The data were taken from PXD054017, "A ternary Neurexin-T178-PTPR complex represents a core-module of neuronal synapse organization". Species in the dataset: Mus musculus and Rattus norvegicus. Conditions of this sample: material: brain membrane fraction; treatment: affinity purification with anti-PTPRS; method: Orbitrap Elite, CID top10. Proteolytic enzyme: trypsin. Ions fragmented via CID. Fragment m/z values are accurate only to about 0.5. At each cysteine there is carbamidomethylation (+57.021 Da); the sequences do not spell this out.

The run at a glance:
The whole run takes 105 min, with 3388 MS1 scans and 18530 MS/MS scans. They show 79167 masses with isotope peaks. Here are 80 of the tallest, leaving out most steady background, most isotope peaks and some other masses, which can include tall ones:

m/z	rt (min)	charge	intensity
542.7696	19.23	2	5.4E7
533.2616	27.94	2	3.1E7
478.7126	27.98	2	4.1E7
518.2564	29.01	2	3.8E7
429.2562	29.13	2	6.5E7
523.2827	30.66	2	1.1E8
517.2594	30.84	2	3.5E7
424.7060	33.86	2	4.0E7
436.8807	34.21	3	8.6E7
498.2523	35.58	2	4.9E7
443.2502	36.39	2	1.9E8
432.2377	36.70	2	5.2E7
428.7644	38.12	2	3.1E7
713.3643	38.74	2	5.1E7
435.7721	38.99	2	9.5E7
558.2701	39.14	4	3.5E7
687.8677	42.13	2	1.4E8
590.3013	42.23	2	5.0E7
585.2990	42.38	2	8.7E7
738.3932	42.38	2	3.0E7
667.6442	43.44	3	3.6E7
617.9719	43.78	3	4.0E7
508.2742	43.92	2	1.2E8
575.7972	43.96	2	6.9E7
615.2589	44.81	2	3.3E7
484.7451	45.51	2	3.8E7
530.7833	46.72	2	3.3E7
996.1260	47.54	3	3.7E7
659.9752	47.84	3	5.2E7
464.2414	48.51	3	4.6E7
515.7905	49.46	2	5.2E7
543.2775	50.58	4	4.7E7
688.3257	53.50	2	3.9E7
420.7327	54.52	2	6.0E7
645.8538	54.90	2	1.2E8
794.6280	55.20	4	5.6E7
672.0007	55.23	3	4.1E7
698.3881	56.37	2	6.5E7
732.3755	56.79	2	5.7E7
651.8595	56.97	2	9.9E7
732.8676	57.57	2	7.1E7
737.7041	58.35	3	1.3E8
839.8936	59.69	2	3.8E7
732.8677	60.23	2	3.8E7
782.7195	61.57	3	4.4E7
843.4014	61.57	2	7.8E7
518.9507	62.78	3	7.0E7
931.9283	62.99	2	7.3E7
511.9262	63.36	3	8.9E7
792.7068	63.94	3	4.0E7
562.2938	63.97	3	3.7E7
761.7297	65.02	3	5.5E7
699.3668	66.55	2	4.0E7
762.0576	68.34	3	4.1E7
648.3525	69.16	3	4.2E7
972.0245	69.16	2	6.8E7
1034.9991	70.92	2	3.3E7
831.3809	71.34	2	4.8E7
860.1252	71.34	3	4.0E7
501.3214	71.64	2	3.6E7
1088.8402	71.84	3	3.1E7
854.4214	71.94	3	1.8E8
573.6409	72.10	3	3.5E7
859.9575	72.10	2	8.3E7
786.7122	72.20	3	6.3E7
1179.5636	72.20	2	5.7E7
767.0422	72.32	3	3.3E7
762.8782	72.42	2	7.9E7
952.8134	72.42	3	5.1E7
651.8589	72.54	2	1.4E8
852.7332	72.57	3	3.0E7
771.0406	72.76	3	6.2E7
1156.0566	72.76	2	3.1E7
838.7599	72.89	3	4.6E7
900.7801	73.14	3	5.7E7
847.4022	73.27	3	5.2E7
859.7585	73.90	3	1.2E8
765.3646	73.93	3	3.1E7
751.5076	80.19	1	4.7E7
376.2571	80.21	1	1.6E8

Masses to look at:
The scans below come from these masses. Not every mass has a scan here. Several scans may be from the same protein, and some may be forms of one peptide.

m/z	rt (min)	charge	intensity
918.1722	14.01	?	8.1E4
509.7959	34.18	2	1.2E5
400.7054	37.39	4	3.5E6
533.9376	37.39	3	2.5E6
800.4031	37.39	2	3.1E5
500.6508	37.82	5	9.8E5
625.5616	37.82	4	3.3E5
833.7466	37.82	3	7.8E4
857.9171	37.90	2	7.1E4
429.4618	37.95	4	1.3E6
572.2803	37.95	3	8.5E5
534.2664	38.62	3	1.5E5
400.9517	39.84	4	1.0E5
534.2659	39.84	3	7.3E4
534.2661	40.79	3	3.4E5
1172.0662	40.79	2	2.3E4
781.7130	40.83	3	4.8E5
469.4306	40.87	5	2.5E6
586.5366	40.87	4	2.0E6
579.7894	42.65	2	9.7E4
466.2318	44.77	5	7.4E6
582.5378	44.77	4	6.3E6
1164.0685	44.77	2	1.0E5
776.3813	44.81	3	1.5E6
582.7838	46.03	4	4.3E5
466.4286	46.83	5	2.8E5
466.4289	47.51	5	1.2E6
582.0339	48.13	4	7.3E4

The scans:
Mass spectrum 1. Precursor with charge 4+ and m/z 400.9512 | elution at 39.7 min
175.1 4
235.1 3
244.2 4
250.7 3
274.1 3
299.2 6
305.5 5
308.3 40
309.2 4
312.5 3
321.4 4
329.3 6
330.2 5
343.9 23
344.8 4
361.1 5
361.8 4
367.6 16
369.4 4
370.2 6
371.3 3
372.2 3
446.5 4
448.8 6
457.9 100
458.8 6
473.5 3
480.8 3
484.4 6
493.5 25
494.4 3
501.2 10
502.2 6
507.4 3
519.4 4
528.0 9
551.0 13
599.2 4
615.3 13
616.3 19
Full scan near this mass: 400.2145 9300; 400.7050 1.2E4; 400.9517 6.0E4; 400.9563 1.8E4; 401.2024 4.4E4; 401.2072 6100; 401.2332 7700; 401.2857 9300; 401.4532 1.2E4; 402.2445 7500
Suggested sequence: CLLNN[Deamidated]ADLAPHHPK (probable, 85%) / CLLN[Deamidated]NADLAPHHPK (unlikely, 10%)
Protein: Receptor-type tyrosine-protein phosphatase S (Ptprs, B0V2N1, Mus musculus)
Ion assignments (top candidate):
- 244.2: y2
- 615.3: y5
- 308.3: y5++
- 343.9: y6++
- 457.9: y8++
- 493.5: y9++
- 551.0: y10++
- 367.6: y10+++
- 274.1: b2
- 501.2: b4
- 616.3: b5

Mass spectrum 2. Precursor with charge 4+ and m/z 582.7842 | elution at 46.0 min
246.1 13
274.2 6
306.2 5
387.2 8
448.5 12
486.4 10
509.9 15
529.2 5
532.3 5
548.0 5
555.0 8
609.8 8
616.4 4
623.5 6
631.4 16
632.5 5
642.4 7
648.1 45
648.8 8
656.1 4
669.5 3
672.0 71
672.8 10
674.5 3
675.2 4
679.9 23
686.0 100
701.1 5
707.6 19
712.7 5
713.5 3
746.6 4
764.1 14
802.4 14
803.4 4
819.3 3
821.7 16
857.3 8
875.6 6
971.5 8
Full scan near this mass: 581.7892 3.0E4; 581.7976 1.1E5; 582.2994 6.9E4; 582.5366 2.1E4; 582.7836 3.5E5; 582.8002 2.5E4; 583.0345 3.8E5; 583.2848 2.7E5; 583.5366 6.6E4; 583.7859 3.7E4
Against scan 1, this peptide measures about 727.33 Da heavier. Recurring here: scan 1's b2 and b5. Moved by the same mass, divided by the ion's charge: that scan's y2 to 971.5 (y8 here), y5++ to 672.0 (y11++ here), y6++ to 707.6 (y12++ here), y8++ to 821.7 (y14++ here).
Suggested sequence: CLLNN[Deamidated]ADLAPHHPKDPVEMR (likely, 65%) / CLLN[Deamidated]NADLAPHHPKDPVEMR (unlikely, 35%)
Protein: Receptor-type tyrosine-protein phosphatase S (Ptprs, B0V2N1, Mus musculus)
Ion assignments (top candidate):
- 306.2: y2
- 631.4: y5
- 971.5: y8
- 486.4: y8++
- 555.0: y9++
- 623.5: y10++
- 672.0: y11++
- 448.5: y11+++
- 707.6: y12++
- 764.1: y13++
- 509.9: y13+++
- 821.7: y14++
- 648.1: y17+++
- 686.0: y18+++
- 274.2: b2
- 387.2: b3
- 616.4: b5
- 802.4: b7
- 246.1: a2
- 632.5: y5 iso1
- 803.4: b7 iso1

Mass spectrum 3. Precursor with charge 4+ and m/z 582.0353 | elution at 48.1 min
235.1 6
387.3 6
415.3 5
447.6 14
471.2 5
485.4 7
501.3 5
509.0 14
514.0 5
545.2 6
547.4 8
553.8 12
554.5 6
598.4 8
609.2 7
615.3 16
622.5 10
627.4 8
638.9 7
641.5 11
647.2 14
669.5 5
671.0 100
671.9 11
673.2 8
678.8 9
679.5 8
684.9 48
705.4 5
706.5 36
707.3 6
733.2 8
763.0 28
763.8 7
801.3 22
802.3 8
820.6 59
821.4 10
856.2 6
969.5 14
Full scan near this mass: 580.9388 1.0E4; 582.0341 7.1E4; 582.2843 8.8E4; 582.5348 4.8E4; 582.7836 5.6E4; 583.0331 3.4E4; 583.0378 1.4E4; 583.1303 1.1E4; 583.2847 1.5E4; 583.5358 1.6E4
Relative to scan 1, the neutral mass is about 724.34 Da heavier. Shared peaks include that scan's b4. Moved by the same mass, divided by the ion's charge: scan 1's y5++ to 671.0 (y11++ here), y6++ to 706.5 (y12++ here), y10+++ to 609.2 (y16+++ here).
Suggested sequence: CLLNNADLAPHHPKD[Dehydrated]PVEM[Oxidation]R (likely, 80%) / CLLNNADLAPHHPKDPVE[Dehydrated]M[Oxidation]R (unlikely, 5%) / another sequence or form (unlikely, 15%)
Protein: Receptor-type tyrosine-protein phosphatase S (Ptprs, B0V2N1, Mus musculus)
Ion assignments (top candidate):
- 647.2: y5
- 969.5: y8
- 553.8: y9++
- 622.5: y10++
- 415.3: y10+++
- 671.0: y11++
- 706.5: y12++
- 763.0: y13++
- 509.0: y13+++
- 820.6: y14++
- 547.4: y14+++
- 856.2: y15++
- 609.2: y16+++
- 684.9: y18+++
- 387.3: b3
- 501.3: b4
- 615.3: b5
- 801.3: b7
- 678.8: b12++
- 598.4: b5-NH3
- 802.3: b7 iso1

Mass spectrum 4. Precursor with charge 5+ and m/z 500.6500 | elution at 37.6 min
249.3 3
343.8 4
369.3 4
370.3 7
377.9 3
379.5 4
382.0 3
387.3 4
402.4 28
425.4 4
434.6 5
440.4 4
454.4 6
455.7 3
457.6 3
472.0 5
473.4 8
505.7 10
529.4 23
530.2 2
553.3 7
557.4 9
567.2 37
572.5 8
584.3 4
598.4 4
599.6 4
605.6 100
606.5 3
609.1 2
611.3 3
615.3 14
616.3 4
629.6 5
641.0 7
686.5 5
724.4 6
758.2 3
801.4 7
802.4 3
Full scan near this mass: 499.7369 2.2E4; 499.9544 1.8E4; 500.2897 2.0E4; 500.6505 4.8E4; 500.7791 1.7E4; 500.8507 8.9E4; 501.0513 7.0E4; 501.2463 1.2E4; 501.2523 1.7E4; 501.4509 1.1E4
Suggested sequence: CLLNNADLAPHHPKDPVEM[Oxidation]RR (confident, 99%)
Protein: Receptor-type tyrosine-protein phosphatase S (Ptprs, B0V2N1, Mus musculus)
Ion assignments:
- 402.4: y6++
- 572.5: y9++
- 641.0: y10++
- 473.4: y11+++
- 758.2: y12++
- 505.7: y12+++
- 529.4: y13+++
- 567.2: y14+++
- 605.6: y15+++
- 387.3: b3
- 615.3: b5
- 686.5: b6
- 801.4: b7
- 369.3: b3-H2O
- 616.3: b5 iso1
- 802.4: b7 iso1

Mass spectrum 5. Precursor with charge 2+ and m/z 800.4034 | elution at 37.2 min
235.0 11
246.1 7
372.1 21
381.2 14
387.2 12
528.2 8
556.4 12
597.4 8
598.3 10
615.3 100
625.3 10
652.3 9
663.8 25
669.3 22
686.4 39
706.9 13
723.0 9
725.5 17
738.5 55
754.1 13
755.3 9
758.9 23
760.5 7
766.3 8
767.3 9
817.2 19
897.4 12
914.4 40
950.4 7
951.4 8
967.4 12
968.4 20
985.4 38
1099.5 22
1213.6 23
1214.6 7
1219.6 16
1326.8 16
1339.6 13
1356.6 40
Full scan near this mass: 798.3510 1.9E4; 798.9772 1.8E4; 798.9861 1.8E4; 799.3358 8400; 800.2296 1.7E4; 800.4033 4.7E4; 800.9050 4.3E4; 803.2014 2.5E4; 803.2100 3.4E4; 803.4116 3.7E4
Suggested sequence: CLLNNADLAPHHPK (confident, 99%)
Protein: Receptor-type tyrosine-protein phosphatase S (Ptprs, B0V2N1, Mus musculus)
Ion assignments:
- 381.2: y3
- 914.4: y8
- 1099.5: y10
- 1213.6: y11
- 1326.8: y12
- 663.8: y12++
- 387.2: b3
- 1219.6: b11
- 1356.6: b12
- 967.4: b9-H2O
- 968.4: b9-NH3
- 1339.6: b12-NH3
- 246.1: a2
- 597.4: b5-H2O or y5-H2O
- 598.3: y5-NH3 or b5-NH3
- 615.3: y5 or b5
- 669.3: b6-NH3 or y6-NH3
- 686.4: y6 or b6
- 897.4: b8-NH3 or y8-NH3
- 985.4: y9 or b9
- 1214.6: y11 iso1

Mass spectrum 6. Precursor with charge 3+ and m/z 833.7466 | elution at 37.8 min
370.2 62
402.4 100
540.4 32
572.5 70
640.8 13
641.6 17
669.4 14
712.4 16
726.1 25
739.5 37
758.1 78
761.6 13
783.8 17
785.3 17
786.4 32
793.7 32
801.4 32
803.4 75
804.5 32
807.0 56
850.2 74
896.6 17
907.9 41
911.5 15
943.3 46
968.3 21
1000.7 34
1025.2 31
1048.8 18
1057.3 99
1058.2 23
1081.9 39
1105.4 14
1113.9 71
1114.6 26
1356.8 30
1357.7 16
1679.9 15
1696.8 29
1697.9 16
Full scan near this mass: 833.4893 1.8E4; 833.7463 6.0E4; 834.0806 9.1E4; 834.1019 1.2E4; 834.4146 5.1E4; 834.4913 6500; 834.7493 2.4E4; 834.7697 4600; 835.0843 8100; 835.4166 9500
The same neutral mass as scan 4, in a different charge state and at about the same time. Shared peaks include that scan's b7, y6++, y9++, y10++ and y12++.
Suggested sequence: CLLNNADLAPHHPKDPVEM[Oxidation]RR (confident, 99%)
Protein: Receptor-type tyrosine-protein phosphatase S (Ptprs, B0V2N1, Mus musculus)
Ion assignments:
- 803.4: y6
- 402.4: y6++
- 572.5: y9++
- 640.8: y10++
- 758.1: y12++
- 793.7: y13++
- 850.2: y14++
- 907.9: y15++
- 943.3: y16++
- 1057.3: y18++
- 1113.9: y19++
- 801.4: b7
- 1356.8: b12
- 1696.8: b15
- 669.4: b6-NH3
- 896.6: b8-H2O
- 968.3: b9-NH3
- 1679.9: b15-NH3
- 785.3: y6-H2O or y13-NH3++
- 804.5: y6 iso1
- 1357.7: b12 iso1
- 1697.9: b15 iso1

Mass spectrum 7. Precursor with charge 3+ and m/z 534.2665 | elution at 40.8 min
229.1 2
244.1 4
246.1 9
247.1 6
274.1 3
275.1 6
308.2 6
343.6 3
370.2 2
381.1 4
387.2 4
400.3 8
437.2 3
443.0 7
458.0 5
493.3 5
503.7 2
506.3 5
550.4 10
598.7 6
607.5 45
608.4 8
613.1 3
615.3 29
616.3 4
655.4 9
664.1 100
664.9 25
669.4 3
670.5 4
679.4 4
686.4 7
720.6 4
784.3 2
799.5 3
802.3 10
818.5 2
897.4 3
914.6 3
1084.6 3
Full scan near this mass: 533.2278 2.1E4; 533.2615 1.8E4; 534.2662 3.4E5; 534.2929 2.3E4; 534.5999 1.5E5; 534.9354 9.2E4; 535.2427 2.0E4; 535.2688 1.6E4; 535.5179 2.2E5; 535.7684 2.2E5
Same neutral mass as scan 1, in a different charge state. A modification may sit on another residue here, which would move the fragments between the two sites. The peaks in common include that scan's b2, y2, y5, y5++, y8++ and y9++.
Suggested sequence: CLLN[Deamidated]NADLAPHHPK (possible, 55%) / CLLNN[Deamidated]ADLAPHHPK (possible, 45%)
Protein: Receptor-type tyrosine-protein phosphatase S (Ptprs, B0V2N1, Mus musculus)
Ion assignments (top candidate):
- 244.1: y2
- 381.1: y3
- 615.3: y5
- 308.2: y5++
- 686.4: y6
- 799.5: y7
- 400.3: y7++
- 914.6: y8
- 458.0: y8++
- 493.3: y9++
- 550.4: y10++
- 607.5: y11++
- 664.1: y12++
- 274.1: b2
- 387.2: b3
- 802.3: b7
- 679.4: b12++
- 655.4: y12-H2O++
- 784.3: b7-H2O
- 246.1: a2

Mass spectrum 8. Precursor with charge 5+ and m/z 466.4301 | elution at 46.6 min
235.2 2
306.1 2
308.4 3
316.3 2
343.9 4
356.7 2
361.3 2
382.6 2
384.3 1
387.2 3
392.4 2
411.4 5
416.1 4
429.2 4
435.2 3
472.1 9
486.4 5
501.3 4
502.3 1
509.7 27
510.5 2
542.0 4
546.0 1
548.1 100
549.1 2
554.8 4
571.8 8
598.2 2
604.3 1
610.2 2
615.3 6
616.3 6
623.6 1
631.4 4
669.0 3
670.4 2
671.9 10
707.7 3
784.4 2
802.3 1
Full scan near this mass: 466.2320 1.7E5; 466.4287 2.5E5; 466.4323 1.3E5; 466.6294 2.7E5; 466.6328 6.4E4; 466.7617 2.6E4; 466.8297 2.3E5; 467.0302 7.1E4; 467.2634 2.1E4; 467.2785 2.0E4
Suggested sequence: CLLNN[Deamidated]ADLAPHHPKDPVEMR (possible, 45%) / CLLN[Deamidated]NADLAPHHPKDPVEMR (possible, 40%) / CLLNNADLAPHHPKDPVEMR picked at isotope +1 (unlikely, 5%)
Protein: Receptor-type tyrosine-protein phosphatase S (Ptprs, B0V2N1, Mus musculus)
Ion assignments (top candidate):
- 306.1: y2
- 435.2: y3
- 631.4: y5
- 486.4: y8++
- 671.9: y11++
- 472.1: y12+++
- 509.7: y13+++
- 548.1: y14+++
- 387.2: b3
- 501.3: b4
- 598.2: b5-H2O
- 502.3: b4 iso1

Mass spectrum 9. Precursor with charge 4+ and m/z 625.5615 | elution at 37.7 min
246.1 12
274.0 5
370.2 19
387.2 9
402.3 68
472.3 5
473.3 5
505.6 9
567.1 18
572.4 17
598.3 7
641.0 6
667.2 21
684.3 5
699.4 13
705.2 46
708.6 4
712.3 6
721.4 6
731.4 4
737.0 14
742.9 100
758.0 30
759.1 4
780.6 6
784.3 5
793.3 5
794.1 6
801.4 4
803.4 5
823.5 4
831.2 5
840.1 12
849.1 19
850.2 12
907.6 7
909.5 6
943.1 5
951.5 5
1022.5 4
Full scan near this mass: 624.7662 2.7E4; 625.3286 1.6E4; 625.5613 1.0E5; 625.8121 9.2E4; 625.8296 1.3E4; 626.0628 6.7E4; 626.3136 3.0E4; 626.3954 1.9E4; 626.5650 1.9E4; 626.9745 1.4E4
The same neutral mass as scan 6, in a different charge state and at about the same time. The peaks in common include that scan's y6, y6++, y9++, y10++, y12++, y13++, y15++ and y16++.
Suggested sequence: CLLNNADLAPHHPKDPVEM[Oxidation]RR (confident, 99%)
Protein: Receptor-type tyrosine-protein phosphatase S (Ptprs, B0V2N1, Mus musculus)
Ion assignments:
- 803.4: y6
- 402.3: y6++
- 572.4: y9++
- 641.0: y10++
- 758.0: y12++
- 505.6: y12+++
- 793.3: y13++
- 567.1: y14+++
- 907.6: y15++
- 943.1: y16++
- 667.2: y17+++
- 705.2: y18+++
- 742.9: y19+++
- 780.6: y20+++
- 274.0: b2
- 387.2: b3
- 801.4: b7
- 849.1: b15++
- 598.3: b5-NH3
- 840.1: b15-H2O++
- 246.1: a2
- 699.4: y18-H2O+++ or y18-NH3+++
- 737.0: y19-H2O+++ or y19-NH3+++

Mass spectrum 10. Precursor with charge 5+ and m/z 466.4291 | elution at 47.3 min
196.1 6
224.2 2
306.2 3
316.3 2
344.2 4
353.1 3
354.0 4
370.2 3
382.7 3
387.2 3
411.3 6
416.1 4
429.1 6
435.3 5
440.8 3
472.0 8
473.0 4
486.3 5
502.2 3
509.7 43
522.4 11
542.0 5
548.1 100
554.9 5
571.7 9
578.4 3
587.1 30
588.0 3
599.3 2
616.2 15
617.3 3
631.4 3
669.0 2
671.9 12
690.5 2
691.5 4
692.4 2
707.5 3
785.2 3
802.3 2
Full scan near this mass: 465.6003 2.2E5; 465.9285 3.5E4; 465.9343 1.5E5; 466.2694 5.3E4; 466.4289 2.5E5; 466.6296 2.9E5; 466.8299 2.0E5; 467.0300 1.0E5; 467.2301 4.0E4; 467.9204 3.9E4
Compared with scan 1, the neutral mass is about 727.33 Da heavier. The peaks in common include that scan's b5. Shifted by that mass, divided by the ion's charge: that scan's y5++ to 671.9 (y11++ here), y6++ to 707.5 (y12++ here).
Suggested sequence: CLLN[Deamidated]NADLAPHHPKDPVEMR (likely, 70%) / CLLNN[Deamidated]ADLAPHHPKDPVEMR (unlikely, 25%)
Protein: Receptor-type tyrosine-protein phosphatase S (Ptprs, B0V2N1, Mus musculus)
Ion assignments (top candidate):
- 306.2: y2
- 435.3: y3
- 631.4: y5
- 671.9: y11++
- 707.5: y12++
- 509.7: y13+++
- 548.1: y14+++
- 571.7: y15+++
- 387.2: b3
- 502.2: b4
- 616.2: b5
- 802.3: b7
- 522.4: b14-H2O+++
- 617.3: b5 iso1

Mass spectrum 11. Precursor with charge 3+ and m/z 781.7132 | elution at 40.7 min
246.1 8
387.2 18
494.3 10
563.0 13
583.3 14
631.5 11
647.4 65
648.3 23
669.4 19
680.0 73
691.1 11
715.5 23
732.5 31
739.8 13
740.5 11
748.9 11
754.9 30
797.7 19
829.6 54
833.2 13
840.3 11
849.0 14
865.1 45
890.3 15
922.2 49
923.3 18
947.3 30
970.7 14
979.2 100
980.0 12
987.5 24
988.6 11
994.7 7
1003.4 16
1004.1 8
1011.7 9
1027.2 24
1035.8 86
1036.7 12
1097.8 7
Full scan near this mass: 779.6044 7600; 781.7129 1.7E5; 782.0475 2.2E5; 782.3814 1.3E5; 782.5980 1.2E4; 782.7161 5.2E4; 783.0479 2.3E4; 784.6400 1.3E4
Compared with scan 4, this peptide measures about 156.10 Da lighter. Shared peaks include scan 4's b3. Moved by the same mass, divided by the ion's charge: that scan's y9++ to 494.3 (y8++ here), y10++ to 563.0 (y9++ here), y12++ to 680.0 (y11++ here).
Suggested sequence: CLLNNADLAPHHPKDPVEM[Oxidation]R (confident, 99%)
Protein: Receptor-type tyrosine-protein phosphatase S (Ptprs, B0V2N1, Mus musculus)
Ion assignments:
- 647.4: y5
- 890.3: y7
- 987.5: y8
- 494.3: y8++
- 563.0: y9++
- 631.5: y10++
- 680.0: y11++
- 715.5: y12++
- 829.6: y14++
- 865.1: y15++
- 922.2: y16++
- 979.2: y17++
- 1035.8: y18++
- 691.1: y18+++
- 387.2: b3
- 849.0: b15++
- 947.3: b17++
- 1011.7: b18++
- 246.1: a2
- 648.3: y5 iso1
- 988.6: y8 iso1

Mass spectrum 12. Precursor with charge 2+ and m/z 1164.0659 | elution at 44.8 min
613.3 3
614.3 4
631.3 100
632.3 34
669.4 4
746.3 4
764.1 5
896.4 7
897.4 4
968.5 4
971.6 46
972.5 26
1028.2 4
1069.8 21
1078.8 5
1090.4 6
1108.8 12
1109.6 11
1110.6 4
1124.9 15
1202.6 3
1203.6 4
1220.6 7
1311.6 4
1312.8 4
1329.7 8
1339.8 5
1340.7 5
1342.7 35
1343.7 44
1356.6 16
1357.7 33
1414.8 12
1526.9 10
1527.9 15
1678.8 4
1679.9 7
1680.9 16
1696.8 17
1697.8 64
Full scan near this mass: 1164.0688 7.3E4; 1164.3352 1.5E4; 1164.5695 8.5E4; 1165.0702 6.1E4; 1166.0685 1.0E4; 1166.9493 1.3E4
Against scan 6, the neutral mass is about 172.10 Da lighter. The peaks in common include that scan's b12 and b15. Shifted by that mass, divided by the ion's charge: that scan's y6 to 631.3 (y5 here), y14++ to 764.1 (y13++ here).
Suggested sequence: CLLNNADLAPHHPKDPVEMR (probable, 90%)
Protein: Receptor-type tyrosine-protein phosphatase S (Ptprs, B0V2N1, Mus musculus)
Ion assignments:
- 631.3: y5
- 746.3: y6
- 971.6: y8
- 1108.8: y9
- 1342.7: y11
- 1526.9: y13
- 764.1: y13++
- 1356.6: b12
- 1696.8: b15
- 613.3: y5-H2O
- 669.4: b6-NH3
- 896.4: b8-H2O
- 968.5: b9-NH3
- 1202.6: b11-NH3
- 1678.8: b15-H2O
- 1679.9: b15-NH3
- 632.3: y5 iso1
- 972.5: y8 iso1

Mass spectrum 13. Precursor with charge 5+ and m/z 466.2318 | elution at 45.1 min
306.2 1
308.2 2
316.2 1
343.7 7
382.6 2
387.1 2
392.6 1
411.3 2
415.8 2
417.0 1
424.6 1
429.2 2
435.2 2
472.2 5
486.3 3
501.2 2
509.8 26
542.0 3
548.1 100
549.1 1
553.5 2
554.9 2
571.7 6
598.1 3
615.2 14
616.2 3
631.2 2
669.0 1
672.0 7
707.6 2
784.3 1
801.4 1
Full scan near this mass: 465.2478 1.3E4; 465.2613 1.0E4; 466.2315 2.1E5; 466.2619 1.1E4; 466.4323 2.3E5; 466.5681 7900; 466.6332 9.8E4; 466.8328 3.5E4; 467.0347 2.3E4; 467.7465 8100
Relative to scan 11, the neutral mass is about 16.00 Da lighter. The peaks in common include scan 11's b3. Shifted by that mass, divided by the ion's charge: scan 11's y8++ to 486.3, y9++ to 554.9, y11++ to 672.0.
Suggested sequence: CLLNNADLAPHHPKDPVEMR (confident, 99%)
Protein: Receptor-type tyrosine-protein phosphatase S (Ptprs, B0V2N1, Mus musculus)
Ion assignments:
- 486.3: y8++
- 554.9: y9++
- 672.0: y11++
- 509.8: y13+++
- 548.1: y14+++
- 387.1: b3
- 501.2: b4
- 615.2: b5
- 616.2: b5 iso1

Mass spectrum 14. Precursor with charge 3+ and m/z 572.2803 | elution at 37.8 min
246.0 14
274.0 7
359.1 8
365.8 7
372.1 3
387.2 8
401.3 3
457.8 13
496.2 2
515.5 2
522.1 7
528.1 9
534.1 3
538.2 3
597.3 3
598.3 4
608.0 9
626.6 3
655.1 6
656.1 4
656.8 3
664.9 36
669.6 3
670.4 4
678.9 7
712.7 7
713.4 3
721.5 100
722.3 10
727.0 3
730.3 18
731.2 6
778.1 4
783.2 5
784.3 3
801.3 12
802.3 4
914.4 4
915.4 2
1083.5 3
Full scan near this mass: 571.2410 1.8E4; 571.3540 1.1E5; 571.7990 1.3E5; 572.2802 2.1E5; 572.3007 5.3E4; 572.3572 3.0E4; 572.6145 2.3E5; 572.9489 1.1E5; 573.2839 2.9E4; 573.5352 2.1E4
Compared with scan 5, the neutral mass is about 115.03 Da heavier. Recurring here: scan 5's b3. Moved by the same mass, divided by the ion's charge: scan 5's y3 to 496.2 (y4 here), y12++ to 721.5 (y13++ here).
Suggested sequence: CLLNNADLAPHHPKD (confident, 99%)
Protein: Receptor-type tyrosine-protein phosphatase S (Ptprs, B0V2N1, Mus musculus)
Ion assignments:
- 359.1: y3
- 496.2: y4
- 730.3: y6
- 365.8: y6++
- 608.0: y11++
- 664.9: y12++
- 721.5: y13++
- 778.1: y14++
- 274.0: b2
- 387.2: b3
- 678.9: b12++
- 528.1: b14+++
- 1083.5: y10-NH3
- 246.0: a2
- 457.8: b8++ or y8++
- 801.3: y7 or b7
- 731.2: y6 iso1

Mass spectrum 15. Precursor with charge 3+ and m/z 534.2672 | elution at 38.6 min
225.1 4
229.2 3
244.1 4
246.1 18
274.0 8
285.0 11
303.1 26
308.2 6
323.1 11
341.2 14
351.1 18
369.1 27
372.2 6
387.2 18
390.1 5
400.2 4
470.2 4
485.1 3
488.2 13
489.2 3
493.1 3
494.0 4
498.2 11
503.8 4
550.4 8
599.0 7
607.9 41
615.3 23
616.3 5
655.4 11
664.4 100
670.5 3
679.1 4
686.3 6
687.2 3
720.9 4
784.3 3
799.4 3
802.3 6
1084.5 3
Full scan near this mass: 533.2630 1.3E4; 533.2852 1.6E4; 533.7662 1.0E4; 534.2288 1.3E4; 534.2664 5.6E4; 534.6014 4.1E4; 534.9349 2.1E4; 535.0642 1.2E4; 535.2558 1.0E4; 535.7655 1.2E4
The same neutral mass as scan 1, at another charge. A modification may sit on another residue here, which would move the fragments between the two sites. The peaks in common include that scan's b2, y2, y5 and y5++.
Suggested sequence: CLLN[Deamidated]NADLAPHHPK (likely, 80%) / CLLNN[Deamidated]ADLAPHHPK (unlikely, 15%)
Protein: Receptor-type tyrosine-protein phosphatase S (Ptprs, B0V2N1, Mus musculus)
Ion assignments (top candidate):
- 244.1: y2
- 615.3: y5
- 308.2: y5++
- 686.3: y6
- 799.4: y7
- 400.2: y7++
- 550.4: y10++
- 607.9: y11++
- 664.4: y12++
- 720.9: y13++
- 274.0: b2
- 387.2: b3
- 802.3: b7
- 599.0: y11-H2O++
- 655.4: y12-H2O++
- 369.1: b3-H2O
- 784.3: b7-H2O
- 246.1: a2

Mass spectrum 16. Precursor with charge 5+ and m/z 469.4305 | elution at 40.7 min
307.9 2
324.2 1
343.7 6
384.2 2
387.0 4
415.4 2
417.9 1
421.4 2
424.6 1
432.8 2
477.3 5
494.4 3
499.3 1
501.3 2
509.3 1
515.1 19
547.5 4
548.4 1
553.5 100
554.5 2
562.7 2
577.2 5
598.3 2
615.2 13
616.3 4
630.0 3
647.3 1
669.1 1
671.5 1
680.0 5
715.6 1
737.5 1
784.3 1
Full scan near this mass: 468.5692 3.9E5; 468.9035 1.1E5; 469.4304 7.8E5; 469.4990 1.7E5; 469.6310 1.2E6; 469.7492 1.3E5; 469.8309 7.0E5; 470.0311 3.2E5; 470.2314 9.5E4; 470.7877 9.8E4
Compared with scan 13, the neutral mass is about 15.99 Da heavier. Recurring here: scan 13's b4 and b5. Moved by the same mass, divided by the ion's charge: that scan's y8++ to 494.4, y11++ to 680.0, y13+++ to 515.1, y14+++ to 553.5.
Suggested sequence: CLLNNADLAPHHPKDPVEM[Oxidation]R (confident, 99%)
Protein: Receptor-type tyrosine-protein phosphatase S (Ptprs, B0V2N1, Mus musculus)
Ion assignments:
- 494.4: y8++
- 680.0: y11++
- 477.3: y12+++
- 515.1: y13+++
- 553.5: y14+++
- 577.2: y15+++
- 501.3: b4
- 615.2: b5
- 598.3: b5-NH3
- 616.3: b5 iso1

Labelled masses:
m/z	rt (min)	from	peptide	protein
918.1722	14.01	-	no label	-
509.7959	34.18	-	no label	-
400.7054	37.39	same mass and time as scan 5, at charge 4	CLLNNADLAPHHPK	Ptprs
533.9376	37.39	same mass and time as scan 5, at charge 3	CLLNNADLAPHHPK	Ptprs
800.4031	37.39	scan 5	CLLNNADLAPHHPK	Ptprs
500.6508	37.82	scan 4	CLLNNADLAPHHPKDPVEM[Oxidation]RR	Ptprs
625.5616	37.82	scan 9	CLLNNADLAPHHPKDPVEM[Oxidation]RR	Ptprs
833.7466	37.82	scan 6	CLLNNADLAPHHPKDPVEM[Oxidation]RR	Ptprs
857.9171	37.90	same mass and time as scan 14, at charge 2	CLLNNADLAPHHPKD	Ptprs
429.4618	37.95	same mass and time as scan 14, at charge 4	CLLNNADLAPHHPKD	Ptprs
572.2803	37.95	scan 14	CLLNNADLAPHHPKD	Ptprs
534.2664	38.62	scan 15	CLLN[Deamidated]NADLAPHHPK (site uncertain)	Ptprs
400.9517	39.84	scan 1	CLLNN[Deamidated]ADLAPHHPK (site uncertain)	Ptprs
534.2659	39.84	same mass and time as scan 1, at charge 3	CLLNN[Deamidated]ADLAPHHPK (site uncertain)	Ptprs
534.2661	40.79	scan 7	CLLN[Deamidated]NADLAPHHPK (site uncertain)	Ptprs
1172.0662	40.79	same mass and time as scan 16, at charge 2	CLLNNADLAPHHPKDPVEM[Oxidation]R	Ptprs
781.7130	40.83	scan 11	CLLNNADLAPHHPKDPVEM[Oxidation]R	Ptprs
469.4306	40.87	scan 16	CLLNNADLAPHHPKDPVEM[Oxidation]R	Ptprs
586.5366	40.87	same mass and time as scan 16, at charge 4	CLLNNADLAPHHPKDPVEM[Oxidation]R	Ptprs
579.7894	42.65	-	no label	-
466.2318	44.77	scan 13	CLLNNADLAPHHPKDPVEMR	Ptprs
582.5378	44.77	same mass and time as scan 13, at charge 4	CLLNNADLAPHHPKDPVEMR	Ptprs
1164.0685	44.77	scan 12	CLLNNADLAPHHPKDPVEMR	Ptprs
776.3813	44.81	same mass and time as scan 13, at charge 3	CLLNNADLAPHHPKDPVEMR	Ptprs
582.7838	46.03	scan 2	CLLNN[Deamidated]ADLAPHHPKDPVEMR (site uncertain)	Ptprs
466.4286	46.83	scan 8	CLLNN[Deamidated]ADLAPHHPKDPVEMR (modification uncertain)	Ptprs
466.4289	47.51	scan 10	CLLN[Deamidated]NADLAPHHPKDPVEMR (site uncertain)	Ptprs
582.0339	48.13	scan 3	CLLNNADLAPHHPKD[Dehydrated]PVEM[Oxidation]R (site uncertain)	Ptprs

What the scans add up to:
- Scans 1, 2, 3, 4, 5, 6, 7, 8, 9, 10, 11, 12, 13, 14, 15 and 16: 4 peptides of Receptor-type tyrosine-protein phosphatase S (Ptprs, B0V2N1, Mus musculus). These scans cover residues 1298-1318 of its 1907 residues.